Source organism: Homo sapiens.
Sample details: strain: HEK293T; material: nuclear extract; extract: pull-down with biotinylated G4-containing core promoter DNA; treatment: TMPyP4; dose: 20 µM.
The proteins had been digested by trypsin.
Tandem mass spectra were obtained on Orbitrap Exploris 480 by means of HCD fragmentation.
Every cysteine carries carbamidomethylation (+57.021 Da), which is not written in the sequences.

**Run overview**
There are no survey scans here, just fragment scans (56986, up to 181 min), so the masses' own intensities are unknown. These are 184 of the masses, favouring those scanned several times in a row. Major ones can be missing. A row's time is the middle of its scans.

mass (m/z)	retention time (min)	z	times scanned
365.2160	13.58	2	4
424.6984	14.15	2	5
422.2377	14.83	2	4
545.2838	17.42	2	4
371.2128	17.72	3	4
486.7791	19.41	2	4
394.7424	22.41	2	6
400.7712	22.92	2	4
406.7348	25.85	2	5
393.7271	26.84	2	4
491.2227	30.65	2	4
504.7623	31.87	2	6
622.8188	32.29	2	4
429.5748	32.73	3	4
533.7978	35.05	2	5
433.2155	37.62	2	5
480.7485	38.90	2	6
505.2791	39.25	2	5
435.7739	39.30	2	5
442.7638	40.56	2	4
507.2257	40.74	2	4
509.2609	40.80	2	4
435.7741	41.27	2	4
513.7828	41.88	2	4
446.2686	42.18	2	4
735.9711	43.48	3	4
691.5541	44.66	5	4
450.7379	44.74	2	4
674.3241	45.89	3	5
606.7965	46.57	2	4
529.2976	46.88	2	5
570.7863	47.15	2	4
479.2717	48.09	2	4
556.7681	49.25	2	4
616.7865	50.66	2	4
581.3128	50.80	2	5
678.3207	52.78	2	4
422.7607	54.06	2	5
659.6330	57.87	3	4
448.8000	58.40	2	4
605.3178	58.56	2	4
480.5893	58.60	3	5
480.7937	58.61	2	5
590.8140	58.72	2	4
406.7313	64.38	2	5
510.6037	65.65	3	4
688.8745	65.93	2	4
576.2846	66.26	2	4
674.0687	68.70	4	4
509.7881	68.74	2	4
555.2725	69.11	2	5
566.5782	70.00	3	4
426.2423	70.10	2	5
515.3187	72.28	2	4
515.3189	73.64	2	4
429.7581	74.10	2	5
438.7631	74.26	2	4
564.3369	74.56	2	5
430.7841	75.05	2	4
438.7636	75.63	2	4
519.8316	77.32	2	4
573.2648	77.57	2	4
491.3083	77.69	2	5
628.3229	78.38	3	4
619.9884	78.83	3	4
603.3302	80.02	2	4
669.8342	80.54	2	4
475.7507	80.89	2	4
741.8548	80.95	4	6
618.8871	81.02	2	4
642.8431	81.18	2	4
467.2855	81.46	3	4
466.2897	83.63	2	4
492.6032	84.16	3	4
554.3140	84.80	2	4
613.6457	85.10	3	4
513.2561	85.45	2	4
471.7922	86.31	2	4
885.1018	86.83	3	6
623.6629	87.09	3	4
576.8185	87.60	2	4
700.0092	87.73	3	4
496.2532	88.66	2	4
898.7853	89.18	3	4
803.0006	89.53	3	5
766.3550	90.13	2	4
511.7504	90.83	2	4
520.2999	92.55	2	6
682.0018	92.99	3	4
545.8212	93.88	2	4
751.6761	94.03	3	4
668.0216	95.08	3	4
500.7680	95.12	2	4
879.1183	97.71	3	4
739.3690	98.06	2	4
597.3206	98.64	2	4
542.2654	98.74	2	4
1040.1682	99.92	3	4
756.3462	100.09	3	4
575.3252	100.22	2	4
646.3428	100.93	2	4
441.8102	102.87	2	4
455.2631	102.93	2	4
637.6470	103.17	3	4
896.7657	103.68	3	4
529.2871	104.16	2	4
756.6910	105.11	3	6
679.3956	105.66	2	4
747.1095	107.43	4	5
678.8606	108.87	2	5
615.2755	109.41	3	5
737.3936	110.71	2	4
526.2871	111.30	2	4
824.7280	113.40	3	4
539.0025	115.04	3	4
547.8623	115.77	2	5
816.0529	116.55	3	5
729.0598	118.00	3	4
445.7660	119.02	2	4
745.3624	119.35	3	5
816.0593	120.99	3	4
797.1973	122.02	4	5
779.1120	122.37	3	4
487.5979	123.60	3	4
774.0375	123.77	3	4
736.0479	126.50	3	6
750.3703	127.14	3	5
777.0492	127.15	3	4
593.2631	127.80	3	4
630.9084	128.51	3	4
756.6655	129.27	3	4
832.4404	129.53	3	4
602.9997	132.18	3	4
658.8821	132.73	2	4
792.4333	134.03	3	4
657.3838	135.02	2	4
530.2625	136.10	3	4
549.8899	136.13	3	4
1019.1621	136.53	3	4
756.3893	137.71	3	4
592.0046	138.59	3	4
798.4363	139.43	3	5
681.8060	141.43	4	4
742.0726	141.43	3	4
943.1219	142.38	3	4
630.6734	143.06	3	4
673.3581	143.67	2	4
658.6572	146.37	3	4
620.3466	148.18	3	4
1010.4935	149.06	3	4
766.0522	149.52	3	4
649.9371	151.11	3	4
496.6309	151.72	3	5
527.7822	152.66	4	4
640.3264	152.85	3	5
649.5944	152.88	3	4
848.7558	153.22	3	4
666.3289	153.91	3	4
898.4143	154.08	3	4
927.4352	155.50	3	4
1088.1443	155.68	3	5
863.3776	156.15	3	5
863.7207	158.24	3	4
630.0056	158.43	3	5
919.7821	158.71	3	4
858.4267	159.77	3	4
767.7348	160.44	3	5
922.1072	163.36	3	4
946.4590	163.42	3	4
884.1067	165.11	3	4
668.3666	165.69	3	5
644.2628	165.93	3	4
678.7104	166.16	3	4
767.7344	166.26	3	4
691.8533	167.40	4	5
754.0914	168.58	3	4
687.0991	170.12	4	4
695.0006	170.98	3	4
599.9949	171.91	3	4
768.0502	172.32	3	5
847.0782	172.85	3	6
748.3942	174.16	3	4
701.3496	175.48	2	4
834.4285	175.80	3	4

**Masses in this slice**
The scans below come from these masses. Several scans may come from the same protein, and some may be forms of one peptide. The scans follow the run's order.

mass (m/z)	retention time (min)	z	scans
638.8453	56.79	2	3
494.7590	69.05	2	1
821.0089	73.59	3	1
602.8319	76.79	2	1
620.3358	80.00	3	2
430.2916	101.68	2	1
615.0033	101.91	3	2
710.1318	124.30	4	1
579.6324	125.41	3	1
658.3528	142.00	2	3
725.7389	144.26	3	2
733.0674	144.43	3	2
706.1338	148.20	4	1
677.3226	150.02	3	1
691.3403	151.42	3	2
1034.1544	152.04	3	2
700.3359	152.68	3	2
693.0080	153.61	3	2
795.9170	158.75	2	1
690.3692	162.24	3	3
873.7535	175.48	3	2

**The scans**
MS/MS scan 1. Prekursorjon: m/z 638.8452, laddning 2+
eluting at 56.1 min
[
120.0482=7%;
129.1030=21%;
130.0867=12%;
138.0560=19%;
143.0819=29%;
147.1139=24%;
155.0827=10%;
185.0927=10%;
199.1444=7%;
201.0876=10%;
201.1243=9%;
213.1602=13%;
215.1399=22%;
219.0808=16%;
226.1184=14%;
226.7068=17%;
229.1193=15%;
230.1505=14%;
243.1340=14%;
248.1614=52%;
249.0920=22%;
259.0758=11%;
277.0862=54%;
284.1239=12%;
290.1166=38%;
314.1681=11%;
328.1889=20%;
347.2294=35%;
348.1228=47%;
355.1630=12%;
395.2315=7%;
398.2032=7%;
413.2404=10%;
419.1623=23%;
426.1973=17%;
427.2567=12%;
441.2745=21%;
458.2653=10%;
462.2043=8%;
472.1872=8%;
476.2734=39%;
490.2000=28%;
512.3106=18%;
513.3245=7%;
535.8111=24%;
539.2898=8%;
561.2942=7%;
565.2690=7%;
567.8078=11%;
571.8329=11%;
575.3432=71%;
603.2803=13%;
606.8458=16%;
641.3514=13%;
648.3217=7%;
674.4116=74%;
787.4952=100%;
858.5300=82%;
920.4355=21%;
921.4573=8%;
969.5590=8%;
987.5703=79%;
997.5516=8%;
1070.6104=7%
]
Ranked matches: {"AAM[+15.9949]EALVVEVTK": "99%"}
What each peak is: 787.4952 -> y7 | 858.5300 -> y8 | 987.5703 -> y9 | 674.4116 -> y6 | 575.3432 -> y5 | 277.0862 -> int. M[+15.9949]E | 248.1614 -> y2 | 348.1228 -> int. AM[+15.9949]E | 476.2734 -> y4 | 290.1166 -> b3 | 347.2294 -> y3 | 143.0819 -> b2 | 490.2000 -> b5 | 535.8111 -> y10-CH4SO++ | 147.1139 -> y1 | 419.1623 -> b4 | 249.0920 -> int. M[+15.9949]E-CO | 129.1030 -> y1-H2O | 441.2745 -> int. LVVE | 328.1889 -> int. VVE | 426.1973 -> b5-CH4SO | 219.0808 -> int. AM[+15.9949] | 606.8458 -> parent-CH4SO++ | 229.1193 -> int. VE | 230.1505 -> y2-H2O | 226.1184 -> b3-CH4SO | 213.1602 -> int. LV | 603.2803 -> b6 | 355.1630 -> b4-CH4SO | 427.2567 -> int. VVEV | 130.0867 -> y1-NH3 | 259.0758 -> int. M[+15.9949]E-H2O | 567.8078 -> y10++ | 458.2653 -> y4-H2O | 413.2404 -> int. EALV | 201.0876 -> int. EA | 201.1243 -> int. VT | 462.2043 -> a5 | 472.1872 -> b5-H2O | 969.5590 -> y9-H2O | 199.1444 -> int. VV | 1070.6104 -> y10-CH4SO

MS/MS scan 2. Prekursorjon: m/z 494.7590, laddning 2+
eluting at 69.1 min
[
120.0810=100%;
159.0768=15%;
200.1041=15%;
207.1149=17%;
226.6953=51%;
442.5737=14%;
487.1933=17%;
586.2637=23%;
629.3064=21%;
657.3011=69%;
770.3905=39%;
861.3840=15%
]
Ranked matches: {"FSDHVALLS": "99%"}
What each peak is: 120.0810 -> Imm-F | 657.3011 -> b6 | 770.3905 -> b7 | 586.2637 -> b5 | 629.3064 -> a6 | 207.1149 -> a2 | 487.1933 -> b4

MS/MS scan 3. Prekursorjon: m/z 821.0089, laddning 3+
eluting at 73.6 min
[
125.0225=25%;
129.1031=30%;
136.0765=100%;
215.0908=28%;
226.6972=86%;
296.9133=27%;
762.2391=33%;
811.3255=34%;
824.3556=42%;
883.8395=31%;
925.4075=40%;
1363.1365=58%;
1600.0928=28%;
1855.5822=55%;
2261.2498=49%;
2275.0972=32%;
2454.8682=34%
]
Ranked matches: {"FM[+15.9949]CEVQVEGYNYTGM[+15.9949]GNSTNK": "60%"}
What each peak is: 136.0765 -> Imm-Y | 824.3556 -> y8 | 925.4075 -> y9 | 811.3255 -> b6 | 129.1031 -> y1-H2O

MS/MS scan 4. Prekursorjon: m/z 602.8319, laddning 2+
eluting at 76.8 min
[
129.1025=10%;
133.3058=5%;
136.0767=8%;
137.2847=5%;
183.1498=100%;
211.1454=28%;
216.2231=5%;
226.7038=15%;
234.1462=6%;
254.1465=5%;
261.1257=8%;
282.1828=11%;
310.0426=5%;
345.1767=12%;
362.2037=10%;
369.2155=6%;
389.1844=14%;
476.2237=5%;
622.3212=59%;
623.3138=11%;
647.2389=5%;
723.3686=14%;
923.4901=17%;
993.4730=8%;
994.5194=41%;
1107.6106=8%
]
Ranked matches: {"PIASLTPYQSK": "99%"}
What each peak is: 183.1498 -> a2 | 622.3212 -> y5 | 994.5194 -> y9 | 211.1454 -> b2 | 923.4901 -> y8 | 389.1844 -> int. PYQ | 723.3686 -> y6 | 345.1767 -> y3-NH3 | 282.1828 -> b3 | 362.2037 -> y3 | 129.1025 -> y1-H2O | 136.0767 -> Imm-Y | 261.1257 -> int. PY | 1107.6106 -> y10 | 234.1462 -> y2 | 369.2155 -> b4

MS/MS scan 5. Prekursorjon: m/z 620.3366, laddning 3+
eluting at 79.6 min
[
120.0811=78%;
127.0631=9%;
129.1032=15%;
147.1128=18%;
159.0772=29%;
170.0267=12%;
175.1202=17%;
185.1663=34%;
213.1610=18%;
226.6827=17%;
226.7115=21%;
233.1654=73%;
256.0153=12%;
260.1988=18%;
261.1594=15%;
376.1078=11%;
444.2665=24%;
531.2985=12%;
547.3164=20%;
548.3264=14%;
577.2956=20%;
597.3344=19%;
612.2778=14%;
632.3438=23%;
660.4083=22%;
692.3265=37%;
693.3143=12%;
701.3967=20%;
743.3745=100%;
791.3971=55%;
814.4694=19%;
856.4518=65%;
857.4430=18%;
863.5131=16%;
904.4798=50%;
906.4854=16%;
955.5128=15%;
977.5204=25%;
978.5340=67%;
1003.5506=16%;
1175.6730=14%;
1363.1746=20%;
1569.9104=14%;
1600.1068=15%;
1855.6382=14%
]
Ranked matches: {"KVQSDGQIVLVDDW[+15.9949]IK": "75%"}
What each peak is: 743.3745 -> b7 | 856.4518 -> b8 | 791.3971 -> y6 | 904.4798 -> y7 | 692.3265 -> y5 | 577.2956 -> y4 | 260.1988 -> y2 | 857.4430 -> y15-NH3++ | 147.1128 -> y1 | 1003.5506 -> y8 | 129.1032 -> y1-H2O | 955.5128 -> b9

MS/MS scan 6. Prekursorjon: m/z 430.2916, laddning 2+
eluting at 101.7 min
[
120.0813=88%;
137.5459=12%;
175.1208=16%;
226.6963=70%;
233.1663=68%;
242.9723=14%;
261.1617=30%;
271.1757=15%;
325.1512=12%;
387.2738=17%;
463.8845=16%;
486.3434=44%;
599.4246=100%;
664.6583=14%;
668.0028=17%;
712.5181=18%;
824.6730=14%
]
Ranked matches: {"FLLVVLR": "99%"}
What each peak is: 599.4246 -> y5 | 120.0813 -> Imm-F | 233.1663 -> a2 | 486.3434 -> y4 | 261.1617 -> b2 | 712.5181 -> y6 | 387.2738 -> y3 | 175.1208 -> y1 | 271.1757 -> y2-NH3

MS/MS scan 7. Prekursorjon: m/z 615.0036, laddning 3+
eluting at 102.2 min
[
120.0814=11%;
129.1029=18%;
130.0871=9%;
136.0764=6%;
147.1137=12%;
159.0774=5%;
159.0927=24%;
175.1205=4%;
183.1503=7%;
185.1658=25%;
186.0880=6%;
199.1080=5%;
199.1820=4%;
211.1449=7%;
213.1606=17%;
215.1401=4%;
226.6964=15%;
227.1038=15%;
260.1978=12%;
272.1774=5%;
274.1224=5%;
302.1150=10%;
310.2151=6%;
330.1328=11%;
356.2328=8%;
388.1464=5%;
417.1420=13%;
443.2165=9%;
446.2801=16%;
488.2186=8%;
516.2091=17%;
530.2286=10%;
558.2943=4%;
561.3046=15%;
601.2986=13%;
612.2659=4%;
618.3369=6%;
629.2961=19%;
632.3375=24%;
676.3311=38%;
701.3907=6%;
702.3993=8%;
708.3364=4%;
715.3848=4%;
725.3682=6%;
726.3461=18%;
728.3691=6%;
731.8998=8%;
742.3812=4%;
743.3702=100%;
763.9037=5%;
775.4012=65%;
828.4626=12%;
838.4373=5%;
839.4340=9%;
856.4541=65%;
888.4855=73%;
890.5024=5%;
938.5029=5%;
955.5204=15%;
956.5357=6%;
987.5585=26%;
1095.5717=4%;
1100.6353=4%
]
Ranked matches: {"KVQSDGQIVLVDDWIK": "99%"}
What each peak is: 743.3702 -> b7 | 888.4855 -> y7 | 775.4012 -> y6 | 856.4541 -> b8 | 676.3311 -> y5 | 987.5585 -> y8 | 185.1658 -> int. IV-CO | 159.0927 -> Imm-W | 129.1029 -> y1-H2O | 726.3461 -> b7-NH3 | 516.2091 -> int. VDDW | 213.1606 -> int. IV | 446.2801 -> y3 | 955.5204 -> b9 | 561.3046 -> y4 | 417.1420 -> int. DDW | 260.1978 -> y2 | 147.1137 -> y1 | 828.4626 -> a8 | 330.1328 -> int. VDD | 530.2286 -> int. DDWI | 302.1150 -> int. DW | 443.2165 -> int. LVDD | 130.0871 -> y1-NH3 | 839.4340 -> b8-NH3 | 356.2328 -> b3 | 211.1449 -> b2-NH3 | 725.3682 -> b7-H2O | 186.0880 -> int. GQ | 388.1464 -> int. QSDG | 938.5029 -> b9-NH3 | 838.4373 -> b8-H2O | 558.2943 -> b5 | 1100.6353 -> y9

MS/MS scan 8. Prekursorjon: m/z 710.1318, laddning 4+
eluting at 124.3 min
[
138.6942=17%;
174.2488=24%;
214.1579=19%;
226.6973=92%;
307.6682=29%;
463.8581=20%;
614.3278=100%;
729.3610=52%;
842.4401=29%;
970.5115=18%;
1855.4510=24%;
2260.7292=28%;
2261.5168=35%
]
Ranked matches: {"AAM[+15.9949]EALVVEVTKQPAIISQLDPVNER": "60%"}
What each peak is: 614.3278 -> y5 | 729.3610 -> y6 | 842.4401 -> y7 | 307.6682 -> y5++ | 970.5115 -> y8

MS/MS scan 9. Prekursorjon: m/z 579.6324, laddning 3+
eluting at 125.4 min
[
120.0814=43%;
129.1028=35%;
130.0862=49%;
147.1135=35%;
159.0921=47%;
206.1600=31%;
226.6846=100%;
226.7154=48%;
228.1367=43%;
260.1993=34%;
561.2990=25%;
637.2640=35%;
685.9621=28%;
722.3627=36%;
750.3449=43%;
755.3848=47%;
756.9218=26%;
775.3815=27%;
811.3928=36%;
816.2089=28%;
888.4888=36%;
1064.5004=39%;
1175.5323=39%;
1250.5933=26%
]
Against scan 7, this peptide measures about 106.11 Da lighter. Recurring here: scan 7's y1, y2, y4 and y7. Shifted by that mass: scan 7's b7 to 637.2640 (b6 here), b8 to 750.3449 (b7 here).
Ranked matches: {"VQSDGQIVLVDDWIK plus a sodium ion in place of a proton (+21.982 Da), site not determined": "90%"}
What each peak is: 130.0862 -> y1-NH3 | 755.3848 -> y13++ | 159.0921 -> Imm-W | 750.3449 -> b7 | 228.1367 -> b2 | 888.4888 -> y7 | 637.2640 -> b6 | 147.1135 -> y1 | 129.1028 -> y1-H2O | 260.1993 -> y2 | 561.2990 -> y4

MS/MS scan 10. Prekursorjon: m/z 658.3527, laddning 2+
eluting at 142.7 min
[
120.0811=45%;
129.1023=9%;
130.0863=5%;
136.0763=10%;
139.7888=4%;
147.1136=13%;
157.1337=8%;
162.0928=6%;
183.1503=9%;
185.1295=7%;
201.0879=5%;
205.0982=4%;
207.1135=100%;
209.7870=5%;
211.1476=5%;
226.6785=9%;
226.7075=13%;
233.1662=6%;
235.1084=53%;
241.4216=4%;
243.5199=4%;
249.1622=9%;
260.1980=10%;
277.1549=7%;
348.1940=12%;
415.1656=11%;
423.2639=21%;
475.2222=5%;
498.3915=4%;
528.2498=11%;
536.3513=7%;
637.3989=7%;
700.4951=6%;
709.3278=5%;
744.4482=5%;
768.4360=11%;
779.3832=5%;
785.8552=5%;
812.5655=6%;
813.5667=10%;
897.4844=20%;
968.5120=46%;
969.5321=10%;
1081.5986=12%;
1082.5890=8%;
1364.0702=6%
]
Ranked matches: {"SFIAEMTIYIK": "99%"}
What each peak is: 207.1135 -> a2 | 235.1084 -> b2 | 968.5120 -> y8 | 120.0811 -> Imm-F | 423.2639 -> y3 | 897.4844 -> y7 | 147.1136 -> y1 | 1081.5986 -> y9 | 348.1940 -> b3 | 768.4360 -> y6 | 136.0763 -> Imm-Y | 260.1980 -> y2 | 249.1622 -> int. IY-CO | 129.1023 -> y1-H2O | 157.1337 -> int. IA-CO | 185.1295 -> int. IA | 536.3513 -> y4 | 277.1549 -> int. IY | 637.3989 -> y5 | 130.0863 -> y1-NH3 | 475.2222 -> int. EMTI | 201.0879 -> int. AE

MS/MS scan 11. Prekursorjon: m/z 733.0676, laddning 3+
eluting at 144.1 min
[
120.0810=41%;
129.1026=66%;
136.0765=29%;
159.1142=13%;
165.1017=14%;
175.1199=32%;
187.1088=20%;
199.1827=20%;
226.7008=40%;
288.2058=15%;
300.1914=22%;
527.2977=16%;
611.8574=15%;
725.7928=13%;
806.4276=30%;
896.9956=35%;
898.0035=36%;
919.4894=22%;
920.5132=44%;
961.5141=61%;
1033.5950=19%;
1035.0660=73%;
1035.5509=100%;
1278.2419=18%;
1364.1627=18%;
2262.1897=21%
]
Ranked matches: {"KFESEILEAISQNSVVIIR with a sodium ion in place of a proton (+21.982 Da); the site is not settled": "40%"}
What each peak is: 1035.0660 -> y18++ | 961.5141 -> y17++ | 120.0810 -> Imm-F | 896.9956 -> y16++ | 175.1199 -> y1 | 288.2058 -> y2

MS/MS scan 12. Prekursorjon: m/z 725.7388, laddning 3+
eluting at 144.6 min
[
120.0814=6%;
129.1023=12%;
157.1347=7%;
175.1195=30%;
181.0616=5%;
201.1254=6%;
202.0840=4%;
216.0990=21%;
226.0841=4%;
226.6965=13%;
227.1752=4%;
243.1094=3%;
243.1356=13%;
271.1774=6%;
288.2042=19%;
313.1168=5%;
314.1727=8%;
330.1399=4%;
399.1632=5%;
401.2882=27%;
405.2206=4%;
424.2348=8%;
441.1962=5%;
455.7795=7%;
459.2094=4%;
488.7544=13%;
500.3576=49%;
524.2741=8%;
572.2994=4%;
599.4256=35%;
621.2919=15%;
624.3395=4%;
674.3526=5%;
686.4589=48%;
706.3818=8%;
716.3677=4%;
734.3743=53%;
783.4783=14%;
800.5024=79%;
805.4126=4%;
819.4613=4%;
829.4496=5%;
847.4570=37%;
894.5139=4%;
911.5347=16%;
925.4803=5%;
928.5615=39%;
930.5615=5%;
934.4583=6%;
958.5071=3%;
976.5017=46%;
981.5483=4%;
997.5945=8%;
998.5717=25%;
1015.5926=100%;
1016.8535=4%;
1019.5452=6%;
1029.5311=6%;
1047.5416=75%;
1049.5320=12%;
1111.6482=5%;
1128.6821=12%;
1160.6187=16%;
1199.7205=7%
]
Ranked matches: {"KFESEILEAISQNSVVIIR": "99%"}
What each peak is: 1015.5926 -> y9 | 800.5024 -> y7 | 1047.5416 -> b9 | 734.3743 -> b6 | 500.3576 -> y4 | 686.4589 -> y6 | 976.5017 -> b8 | 928.5615 -> y8 | 847.4570 -> b7 | 599.4256 -> y5 | 175.1195 -> y1 | 401.2882 -> y3 | 998.5717 -> y9-NH3 | 216.0990 -> int. SQ | 288.2042 -> y2 | 911.5347 -> y8-NH3 | 1160.6187 -> b10 | 621.2919 -> b5 | 783.4783 -> y7-NH3 | 243.1356 -> int. EI | 488.7544 -> b8++ | 1128.6821 -> y10 | 424.2348 -> b7++ | 524.2741 -> b9++ | 706.3818 -> a6 | 314.1727 -> int. LEA | 455.7795 -> y8-H2O++ | 1199.7205 -> y11 | 201.1254 -> int. IS | 271.1774 -> y2-NH3 | 1029.5311 -> b9-H2O | 1019.5452 -> a9 | 120.0814 -> Imm-F | 1111.6482 -> y10-NH3 | 829.4496 -> b7-H2O | 716.3677 -> b6-H2O | 572.2994 -> b10-NH3++ | 202.0840 -> int. NS | 459.2094 -> int. ESEI | 819.4613 -> a7 | 227.1752 -> int. IL | 330.1399 -> int. SQN | 243.1094 -> int. QN

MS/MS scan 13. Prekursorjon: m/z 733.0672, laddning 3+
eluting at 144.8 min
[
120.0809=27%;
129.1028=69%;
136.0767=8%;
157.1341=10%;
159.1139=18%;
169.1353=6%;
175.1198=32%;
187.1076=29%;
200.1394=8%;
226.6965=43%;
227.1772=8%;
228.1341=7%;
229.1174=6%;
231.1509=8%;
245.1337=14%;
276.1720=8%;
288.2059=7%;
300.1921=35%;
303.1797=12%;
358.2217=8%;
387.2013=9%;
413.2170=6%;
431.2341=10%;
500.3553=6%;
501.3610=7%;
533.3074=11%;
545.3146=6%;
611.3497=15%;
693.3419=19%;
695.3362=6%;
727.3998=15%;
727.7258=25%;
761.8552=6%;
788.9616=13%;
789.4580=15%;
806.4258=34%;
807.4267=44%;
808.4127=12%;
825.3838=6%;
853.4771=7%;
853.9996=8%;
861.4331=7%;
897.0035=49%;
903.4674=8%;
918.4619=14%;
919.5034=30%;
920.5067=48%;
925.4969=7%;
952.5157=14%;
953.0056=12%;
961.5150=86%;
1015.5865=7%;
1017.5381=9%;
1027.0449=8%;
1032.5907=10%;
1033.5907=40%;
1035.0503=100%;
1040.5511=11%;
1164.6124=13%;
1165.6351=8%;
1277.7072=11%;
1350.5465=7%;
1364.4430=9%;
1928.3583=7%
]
Compared with scan 12, this peptide measures about 21.99 Da heavier. The peaks in common include that scan's y1, y2, y4 and y9.
Ranked matches: {"KFESEILEAISQNSVVIIR and a sodium ion in place of a proton (+21.982 Da), position not fixed by the fragments": "90%"}
What each peak is: 1035.0503 -> y18++ | 961.5150 -> y17++ | 897.0035 -> y16++ | 175.1198 -> y1 | 120.0809 -> Imm-F | 789.4580 -> y14++ isotope | 727.3998 -> parent-NH3+++ | 952.5157 -> y17-H2O++ | 788.9616 -> y14++ | 1164.6124 -> b10-H2O | 953.0056 -> y17-NH3++ | 387.2013 -> b3-H2O | 276.1720 -> b2 | 1015.5865 -> y9 | 853.4771 -> y15++ | 288.2059 -> y2 | 500.3553 -> y4

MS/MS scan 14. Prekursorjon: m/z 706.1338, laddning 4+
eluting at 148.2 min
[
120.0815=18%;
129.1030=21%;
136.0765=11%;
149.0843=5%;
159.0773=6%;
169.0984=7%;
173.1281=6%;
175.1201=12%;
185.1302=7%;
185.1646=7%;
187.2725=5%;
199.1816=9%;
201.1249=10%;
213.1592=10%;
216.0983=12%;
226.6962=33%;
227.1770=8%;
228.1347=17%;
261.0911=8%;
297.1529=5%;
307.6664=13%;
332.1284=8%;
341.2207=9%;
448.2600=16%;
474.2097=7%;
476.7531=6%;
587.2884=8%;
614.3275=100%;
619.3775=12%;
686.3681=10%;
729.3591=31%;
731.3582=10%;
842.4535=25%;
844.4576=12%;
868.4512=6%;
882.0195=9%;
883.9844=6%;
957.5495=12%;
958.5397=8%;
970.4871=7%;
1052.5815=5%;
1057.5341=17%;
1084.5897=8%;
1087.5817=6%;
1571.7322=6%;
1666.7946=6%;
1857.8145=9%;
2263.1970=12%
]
Ranked matches: {"AAMEALVVEVTKQPAIISQLDPVNER": "90%"}
What each peak is: 614.3275 -> y5 | 729.3591 -> y6 | 842.4535 -> y7 | 1057.5341 -> y9 | 307.6664 -> y5++ | 175.1201 -> y1 | 686.3681 -> b7 | 587.2884 -> b6 | 332.1284 -> int. AME | 474.2097 -> b5 | 970.4871 -> y8 | 476.7531 -> y8-H2O++

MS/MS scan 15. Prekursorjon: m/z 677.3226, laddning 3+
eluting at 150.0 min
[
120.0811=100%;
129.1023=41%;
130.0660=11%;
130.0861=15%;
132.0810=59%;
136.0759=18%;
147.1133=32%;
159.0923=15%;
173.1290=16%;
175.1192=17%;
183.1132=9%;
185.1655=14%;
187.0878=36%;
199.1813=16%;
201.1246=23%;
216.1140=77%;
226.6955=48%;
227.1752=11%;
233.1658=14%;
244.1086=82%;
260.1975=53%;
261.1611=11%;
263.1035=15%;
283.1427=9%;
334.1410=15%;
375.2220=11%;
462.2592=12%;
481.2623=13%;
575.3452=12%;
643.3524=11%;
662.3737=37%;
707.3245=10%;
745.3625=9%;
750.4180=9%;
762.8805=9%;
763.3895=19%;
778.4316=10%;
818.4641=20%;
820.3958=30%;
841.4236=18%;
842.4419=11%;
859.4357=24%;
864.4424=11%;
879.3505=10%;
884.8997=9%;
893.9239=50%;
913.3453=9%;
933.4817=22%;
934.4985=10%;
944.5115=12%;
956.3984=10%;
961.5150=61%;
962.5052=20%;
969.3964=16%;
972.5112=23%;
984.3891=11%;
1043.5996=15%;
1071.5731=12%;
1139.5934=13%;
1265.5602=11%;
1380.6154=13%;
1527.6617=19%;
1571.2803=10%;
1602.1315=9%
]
Ranked matches: {"GWFDAEGQALDGVSISDLK + a sodium ion in place of a proton (+21.982 Da) (site open)": "90%"}
What each peak is: 120.0811 -> Imm-F | 244.1086 -> b2 | 216.1140 -> a2 | 260.1975 -> y2 | 893.9239 -> y17++ | 129.1023 -> y1-H2O | 662.3737 -> y6 | 147.1133 -> y1 | 820.3958 -> y16++ | 201.1246 -> int. SI | 933.4817 -> y9 | 818.4641 -> y8 | 173.1290 -> int. SI-CO | 334.1410 -> int. FDA | 159.0923 -> Imm-W | 263.1035 -> int. FD | 130.0861 -> y1-NH3 | 575.3452 -> y5 | 462.2592 -> y4 | 984.3891 -> b9 | 375.2220 -> y3 | 913.3453 -> b8 | 762.8805 -> y15++ | 183.1132 -> int. SI-H2O

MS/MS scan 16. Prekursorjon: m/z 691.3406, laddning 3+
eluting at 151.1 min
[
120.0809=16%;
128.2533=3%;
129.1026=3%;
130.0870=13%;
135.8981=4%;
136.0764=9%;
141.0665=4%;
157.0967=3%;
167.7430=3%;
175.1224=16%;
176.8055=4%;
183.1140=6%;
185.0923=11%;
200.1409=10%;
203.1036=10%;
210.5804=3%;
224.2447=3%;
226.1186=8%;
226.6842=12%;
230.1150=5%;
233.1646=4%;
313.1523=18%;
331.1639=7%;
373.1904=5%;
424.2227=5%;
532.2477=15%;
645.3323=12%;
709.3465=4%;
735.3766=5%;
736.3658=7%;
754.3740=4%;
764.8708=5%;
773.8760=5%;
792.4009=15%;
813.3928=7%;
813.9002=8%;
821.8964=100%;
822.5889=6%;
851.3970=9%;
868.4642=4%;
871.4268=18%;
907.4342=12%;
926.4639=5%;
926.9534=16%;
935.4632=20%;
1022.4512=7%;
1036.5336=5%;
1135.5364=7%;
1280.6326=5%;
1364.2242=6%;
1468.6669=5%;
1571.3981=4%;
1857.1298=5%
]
Ranked matches: no peptide assigned

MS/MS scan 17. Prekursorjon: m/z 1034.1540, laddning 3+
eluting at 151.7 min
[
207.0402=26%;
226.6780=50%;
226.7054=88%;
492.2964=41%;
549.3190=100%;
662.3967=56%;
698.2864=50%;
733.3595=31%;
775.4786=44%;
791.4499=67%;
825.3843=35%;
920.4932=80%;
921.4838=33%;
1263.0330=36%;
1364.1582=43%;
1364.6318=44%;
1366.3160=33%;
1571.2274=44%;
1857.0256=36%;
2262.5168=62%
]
Ranked matches: {"KLIYGTVTEDNEEEDDDTLEELGGLFR": "60%"}
What each peak is: 549.3190 -> y5 | 920.4932 -> y8 | 791.4499 -> y7 | 662.3967 -> y6 | 775.4786 -> b7 | 492.2964 -> y4

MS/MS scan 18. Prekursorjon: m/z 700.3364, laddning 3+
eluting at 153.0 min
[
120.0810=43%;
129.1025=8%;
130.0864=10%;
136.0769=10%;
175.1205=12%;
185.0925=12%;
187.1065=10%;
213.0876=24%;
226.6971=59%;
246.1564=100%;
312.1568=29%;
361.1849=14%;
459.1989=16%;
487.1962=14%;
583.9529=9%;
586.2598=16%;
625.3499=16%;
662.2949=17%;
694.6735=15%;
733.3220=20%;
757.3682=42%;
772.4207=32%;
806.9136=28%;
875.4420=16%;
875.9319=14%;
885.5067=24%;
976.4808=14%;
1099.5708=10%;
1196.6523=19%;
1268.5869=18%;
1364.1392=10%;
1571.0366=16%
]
Ranked matches: none found

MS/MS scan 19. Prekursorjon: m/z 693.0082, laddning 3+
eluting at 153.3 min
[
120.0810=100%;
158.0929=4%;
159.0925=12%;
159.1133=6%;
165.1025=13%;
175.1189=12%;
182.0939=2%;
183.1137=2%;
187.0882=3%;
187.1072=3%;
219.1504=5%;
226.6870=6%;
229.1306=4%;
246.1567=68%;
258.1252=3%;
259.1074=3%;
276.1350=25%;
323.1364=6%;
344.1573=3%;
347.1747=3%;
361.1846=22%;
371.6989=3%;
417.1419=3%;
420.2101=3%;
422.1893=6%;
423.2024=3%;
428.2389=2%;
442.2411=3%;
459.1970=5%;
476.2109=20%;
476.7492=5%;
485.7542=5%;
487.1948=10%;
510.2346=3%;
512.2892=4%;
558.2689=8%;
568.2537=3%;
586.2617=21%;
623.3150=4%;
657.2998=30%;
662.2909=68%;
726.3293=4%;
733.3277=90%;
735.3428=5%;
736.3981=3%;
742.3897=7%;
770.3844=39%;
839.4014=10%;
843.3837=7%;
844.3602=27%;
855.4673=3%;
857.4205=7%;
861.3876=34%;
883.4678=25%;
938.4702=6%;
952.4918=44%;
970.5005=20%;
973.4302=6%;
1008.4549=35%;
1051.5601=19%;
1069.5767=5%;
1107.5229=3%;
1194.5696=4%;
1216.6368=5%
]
Against scan 2, the neutral mass is about 1088.50 Da heavier. The peaks in common include that scan's b4, b5, b6 and b7.
Ranked matches: {"FSDHVALLSVFQAWDDAR": "99%"}
What each peak is: 120.0810 -> Imm-F | 733.3277 -> y6 | 246.1567 -> y2 | 662.2909 -> y5 | 952.4918 -> b9-H2O | 770.3844 -> b7 | 1008.4549 -> y8 | 861.3876 -> y7 | 657.2998 -> b6 | 844.3602 -> y7-NH3 | 883.4678 -> b8 | 276.1350 -> int. FQ | 361.1846 -> y3 | 586.2617 -> b5 | 476.2109 -> y4 | 970.5005 -> b9 | 1051.5601 -> b10-H2O | 175.1189 -> y1 | 159.0925 -> Imm-W | 487.1948 -> b4 | 558.2689 -> a5 | 843.3837 -> y7-H2O | 742.3897 -> a7 | 323.1364 -> y5-NH3++ | 159.1133 -> int. SV-CO | 422.1893 -> y7-H2O++ | 476.7492 -> b9-H2O++ | 1069.5767 -> b10 | 459.1970 -> a4 | 1216.6368 -> b11 | 485.7542 -> b9++ | 158.0929 -> y1-NH3 | 229.1306 -> y2-NH3 | 258.1252 -> int. AW | 417.1419 -> int. WDD | 1107.5229 -> y9 | 344.1573 -> y3-NH3 | 442.2411 -> b8++ | 347.1747 -> int. FQA | 187.1072 -> int. SV | 423.2024 -> int. DHVA | 568.2537 -> b5-H2O

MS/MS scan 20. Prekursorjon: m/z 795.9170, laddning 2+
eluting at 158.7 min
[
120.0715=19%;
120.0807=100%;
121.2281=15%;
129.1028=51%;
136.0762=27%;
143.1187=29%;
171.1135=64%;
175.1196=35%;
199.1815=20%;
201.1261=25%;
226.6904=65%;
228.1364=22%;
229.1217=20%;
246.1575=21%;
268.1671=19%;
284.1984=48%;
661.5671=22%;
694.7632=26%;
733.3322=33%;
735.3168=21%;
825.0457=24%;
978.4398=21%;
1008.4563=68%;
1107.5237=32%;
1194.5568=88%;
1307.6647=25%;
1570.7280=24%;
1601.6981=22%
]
Relative to scan 19, this peptide measures about 486.18 Da lighter. Recurring here: that scan's y1, y2, y6, y8 and y9. Moved by the same mass: that scan's b6 to 171.1135 (b2 here), b7 to 284.1984 (b3 here).
Ranked matches: {"VALLSVFQAWDDAR": "99%"}
What each peak is: 120.0807 -> Imm-F | 1194.5568 -> y10 | 1008.4563 -> y8 | 171.1135 -> b2 | 284.1984 -> b3 | 175.1196 -> y1 | 733.3322 -> y6 | 1107.5237 -> y9 | 143.1187 -> a2 | 201.1261 -> int. LS | 246.1575 -> y2

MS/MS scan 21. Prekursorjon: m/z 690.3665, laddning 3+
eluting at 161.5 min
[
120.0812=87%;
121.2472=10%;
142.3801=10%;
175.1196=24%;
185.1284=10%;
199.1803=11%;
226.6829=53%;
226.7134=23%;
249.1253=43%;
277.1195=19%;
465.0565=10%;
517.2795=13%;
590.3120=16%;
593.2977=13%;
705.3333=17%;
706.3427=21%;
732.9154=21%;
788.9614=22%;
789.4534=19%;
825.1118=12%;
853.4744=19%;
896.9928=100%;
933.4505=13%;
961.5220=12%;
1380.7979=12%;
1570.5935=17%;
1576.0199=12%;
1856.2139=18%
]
Ranked matches: {"FESEILEAISQNSVVIIR and a sodium ion in place of a proton (+21.982 Da), position not fixed by the fragments": "35%"}
What each peak is: 896.9928 -> y16++ | 120.0812 -> Imm-F | 249.1253 -> a2 | 175.1196 -> y1 | 788.9614 -> y14++ | 277.1195 -> b2 | 853.4744 -> y15++ | 961.5220 -> y17++ | 185.1284 -> int. AI

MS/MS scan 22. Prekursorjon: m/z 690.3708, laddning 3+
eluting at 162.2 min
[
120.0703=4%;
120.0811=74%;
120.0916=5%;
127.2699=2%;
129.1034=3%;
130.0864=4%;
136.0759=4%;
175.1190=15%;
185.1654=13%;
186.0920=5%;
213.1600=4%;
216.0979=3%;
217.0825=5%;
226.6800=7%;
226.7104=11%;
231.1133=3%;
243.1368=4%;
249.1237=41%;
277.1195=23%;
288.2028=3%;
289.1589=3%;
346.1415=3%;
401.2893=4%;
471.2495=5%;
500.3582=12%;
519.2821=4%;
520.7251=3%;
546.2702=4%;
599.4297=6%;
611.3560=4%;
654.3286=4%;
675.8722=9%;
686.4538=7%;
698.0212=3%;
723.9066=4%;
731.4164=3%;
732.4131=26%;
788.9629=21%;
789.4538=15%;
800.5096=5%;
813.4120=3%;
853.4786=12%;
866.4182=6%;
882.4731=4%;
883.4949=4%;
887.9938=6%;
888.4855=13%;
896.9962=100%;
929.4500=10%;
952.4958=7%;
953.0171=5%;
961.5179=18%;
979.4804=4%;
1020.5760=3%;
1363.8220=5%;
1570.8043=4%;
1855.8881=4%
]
Ranked matches: not identified

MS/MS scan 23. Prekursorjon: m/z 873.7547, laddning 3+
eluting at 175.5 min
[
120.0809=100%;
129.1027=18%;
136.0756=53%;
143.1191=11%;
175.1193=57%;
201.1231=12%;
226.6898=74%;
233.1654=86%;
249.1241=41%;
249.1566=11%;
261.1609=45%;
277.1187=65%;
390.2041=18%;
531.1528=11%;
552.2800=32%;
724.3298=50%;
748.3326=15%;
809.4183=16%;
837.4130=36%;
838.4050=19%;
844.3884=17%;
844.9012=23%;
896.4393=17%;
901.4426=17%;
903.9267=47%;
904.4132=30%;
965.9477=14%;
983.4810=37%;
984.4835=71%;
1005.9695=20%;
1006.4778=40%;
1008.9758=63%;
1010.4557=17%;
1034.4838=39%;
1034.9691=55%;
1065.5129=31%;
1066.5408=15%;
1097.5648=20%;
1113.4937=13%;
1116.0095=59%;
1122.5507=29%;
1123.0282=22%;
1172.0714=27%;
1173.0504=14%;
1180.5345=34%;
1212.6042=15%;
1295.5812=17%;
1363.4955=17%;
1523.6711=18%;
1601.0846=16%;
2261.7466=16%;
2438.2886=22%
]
Ranked matches: {"FEVNISELPDEIDISSYIEQTR and a sodium ion in place of a proton (+21.982 Da), position not fixed by the fragments": "90%"}
What each peak is: 120.0809 -> Imm-F | 277.1187 -> b2 | 1008.9758 -> y17++ | 175.1193 -> y1 | 136.0756 -> Imm-Y | 249.1241 -> a2 | 983.4810 -> y8 | 1065.5129 -> y18++ | 1122.5507 -> y19++ | 1172.0714 -> y20++ | 1523.6711 -> b13 | 896.4393 -> y7 | 1295.5812 -> b11 | 844.3884 -> y14++ | 809.4183 -> y6

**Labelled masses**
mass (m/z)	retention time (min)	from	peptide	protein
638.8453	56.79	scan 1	AAM[+15.9949]EALVVEVTK	DHX9
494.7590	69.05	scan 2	FSDHVALLS	DHX9
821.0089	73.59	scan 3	FM[+15.9949]CEVQVEGYNYTGM[+15.9949]GNSTNK (uncertain)	DHX9, if the peptide is right
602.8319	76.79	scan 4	PIASLTPYQSK	RPA1
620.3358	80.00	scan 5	KVQSDGQIVLVDDW[+15.9949]IK (uncertain)	DHX9, if the peptide is right
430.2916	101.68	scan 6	FLLVVLR	DHX9
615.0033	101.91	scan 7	KVQSDGQIVLVDDWIK	DHX9
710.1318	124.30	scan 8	AAM[+15.9949]EALVVEVTKQPAIISQLDPVNER (uncertain)	DHX9, if the peptide is right
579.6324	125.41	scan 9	VQSDGQIVLVDDWIK, carrying a sodium ion in place of a proton (+21.982 Da) at an undetermined site	DHX9
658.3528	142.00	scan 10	SFIAEMTIYIK	DHX9
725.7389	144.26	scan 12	KFESEILEAISQNSVVIIR	DHX9
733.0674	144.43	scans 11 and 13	KFESEILEAISQNSVVIIR plus a sodium ion in place of a proton (+21.982 Da), site not determined	DHX9
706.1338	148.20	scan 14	AAMEALVVEVTKQPAIISQLDPVNER	DHX9
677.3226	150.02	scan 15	GWFDAEGQALDGVSISDLK plus a sodium ion in place of a proton (+21.982 Da), site not determined	RPA1
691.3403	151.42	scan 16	unknown	-
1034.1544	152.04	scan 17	KLIYGTVTEDNEEEDDDTLEELGGLFR (uncertain)	BMS1, if the peptide is right
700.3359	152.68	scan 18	unknown	-
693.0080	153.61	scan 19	FSDHVALLSVFQAWDDAR	DHX9
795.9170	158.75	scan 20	VALLSVFQAWDDAR	DHX9
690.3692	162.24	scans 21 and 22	FESEILEAISQNSVVIIR and a sodium ion in place of a proton (+21.982 Da), position not fixed by the fragments (only a guess)	DHX9, if the peptide is right
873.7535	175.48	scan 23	FEVNISELPDEIDISSYIEQTR plus a sodium ion in place of a proton (+21.982 Da), site not determined	DDX39B

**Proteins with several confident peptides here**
- Scans 1, 2, 6, 7, 9, 10, 12, 13, 14, 19 and 20: 10 peptides of ATP-dependent RNA helicase A (DHX9, Q08211). These scans cover residues 210-220, 392-410, 522-528, 912-929, 1074-1089 and 1105-1130 of its 1270 residues. Scans 3, 5, 8, 11 and 21 may belong here too.
- Scans 4 and 15: 2 peptides of Replication protein A 70 kDa DNA-binding subunit (RPA1, P27694). These scans cover residues 186-196 and 413-431 of its 616 residues.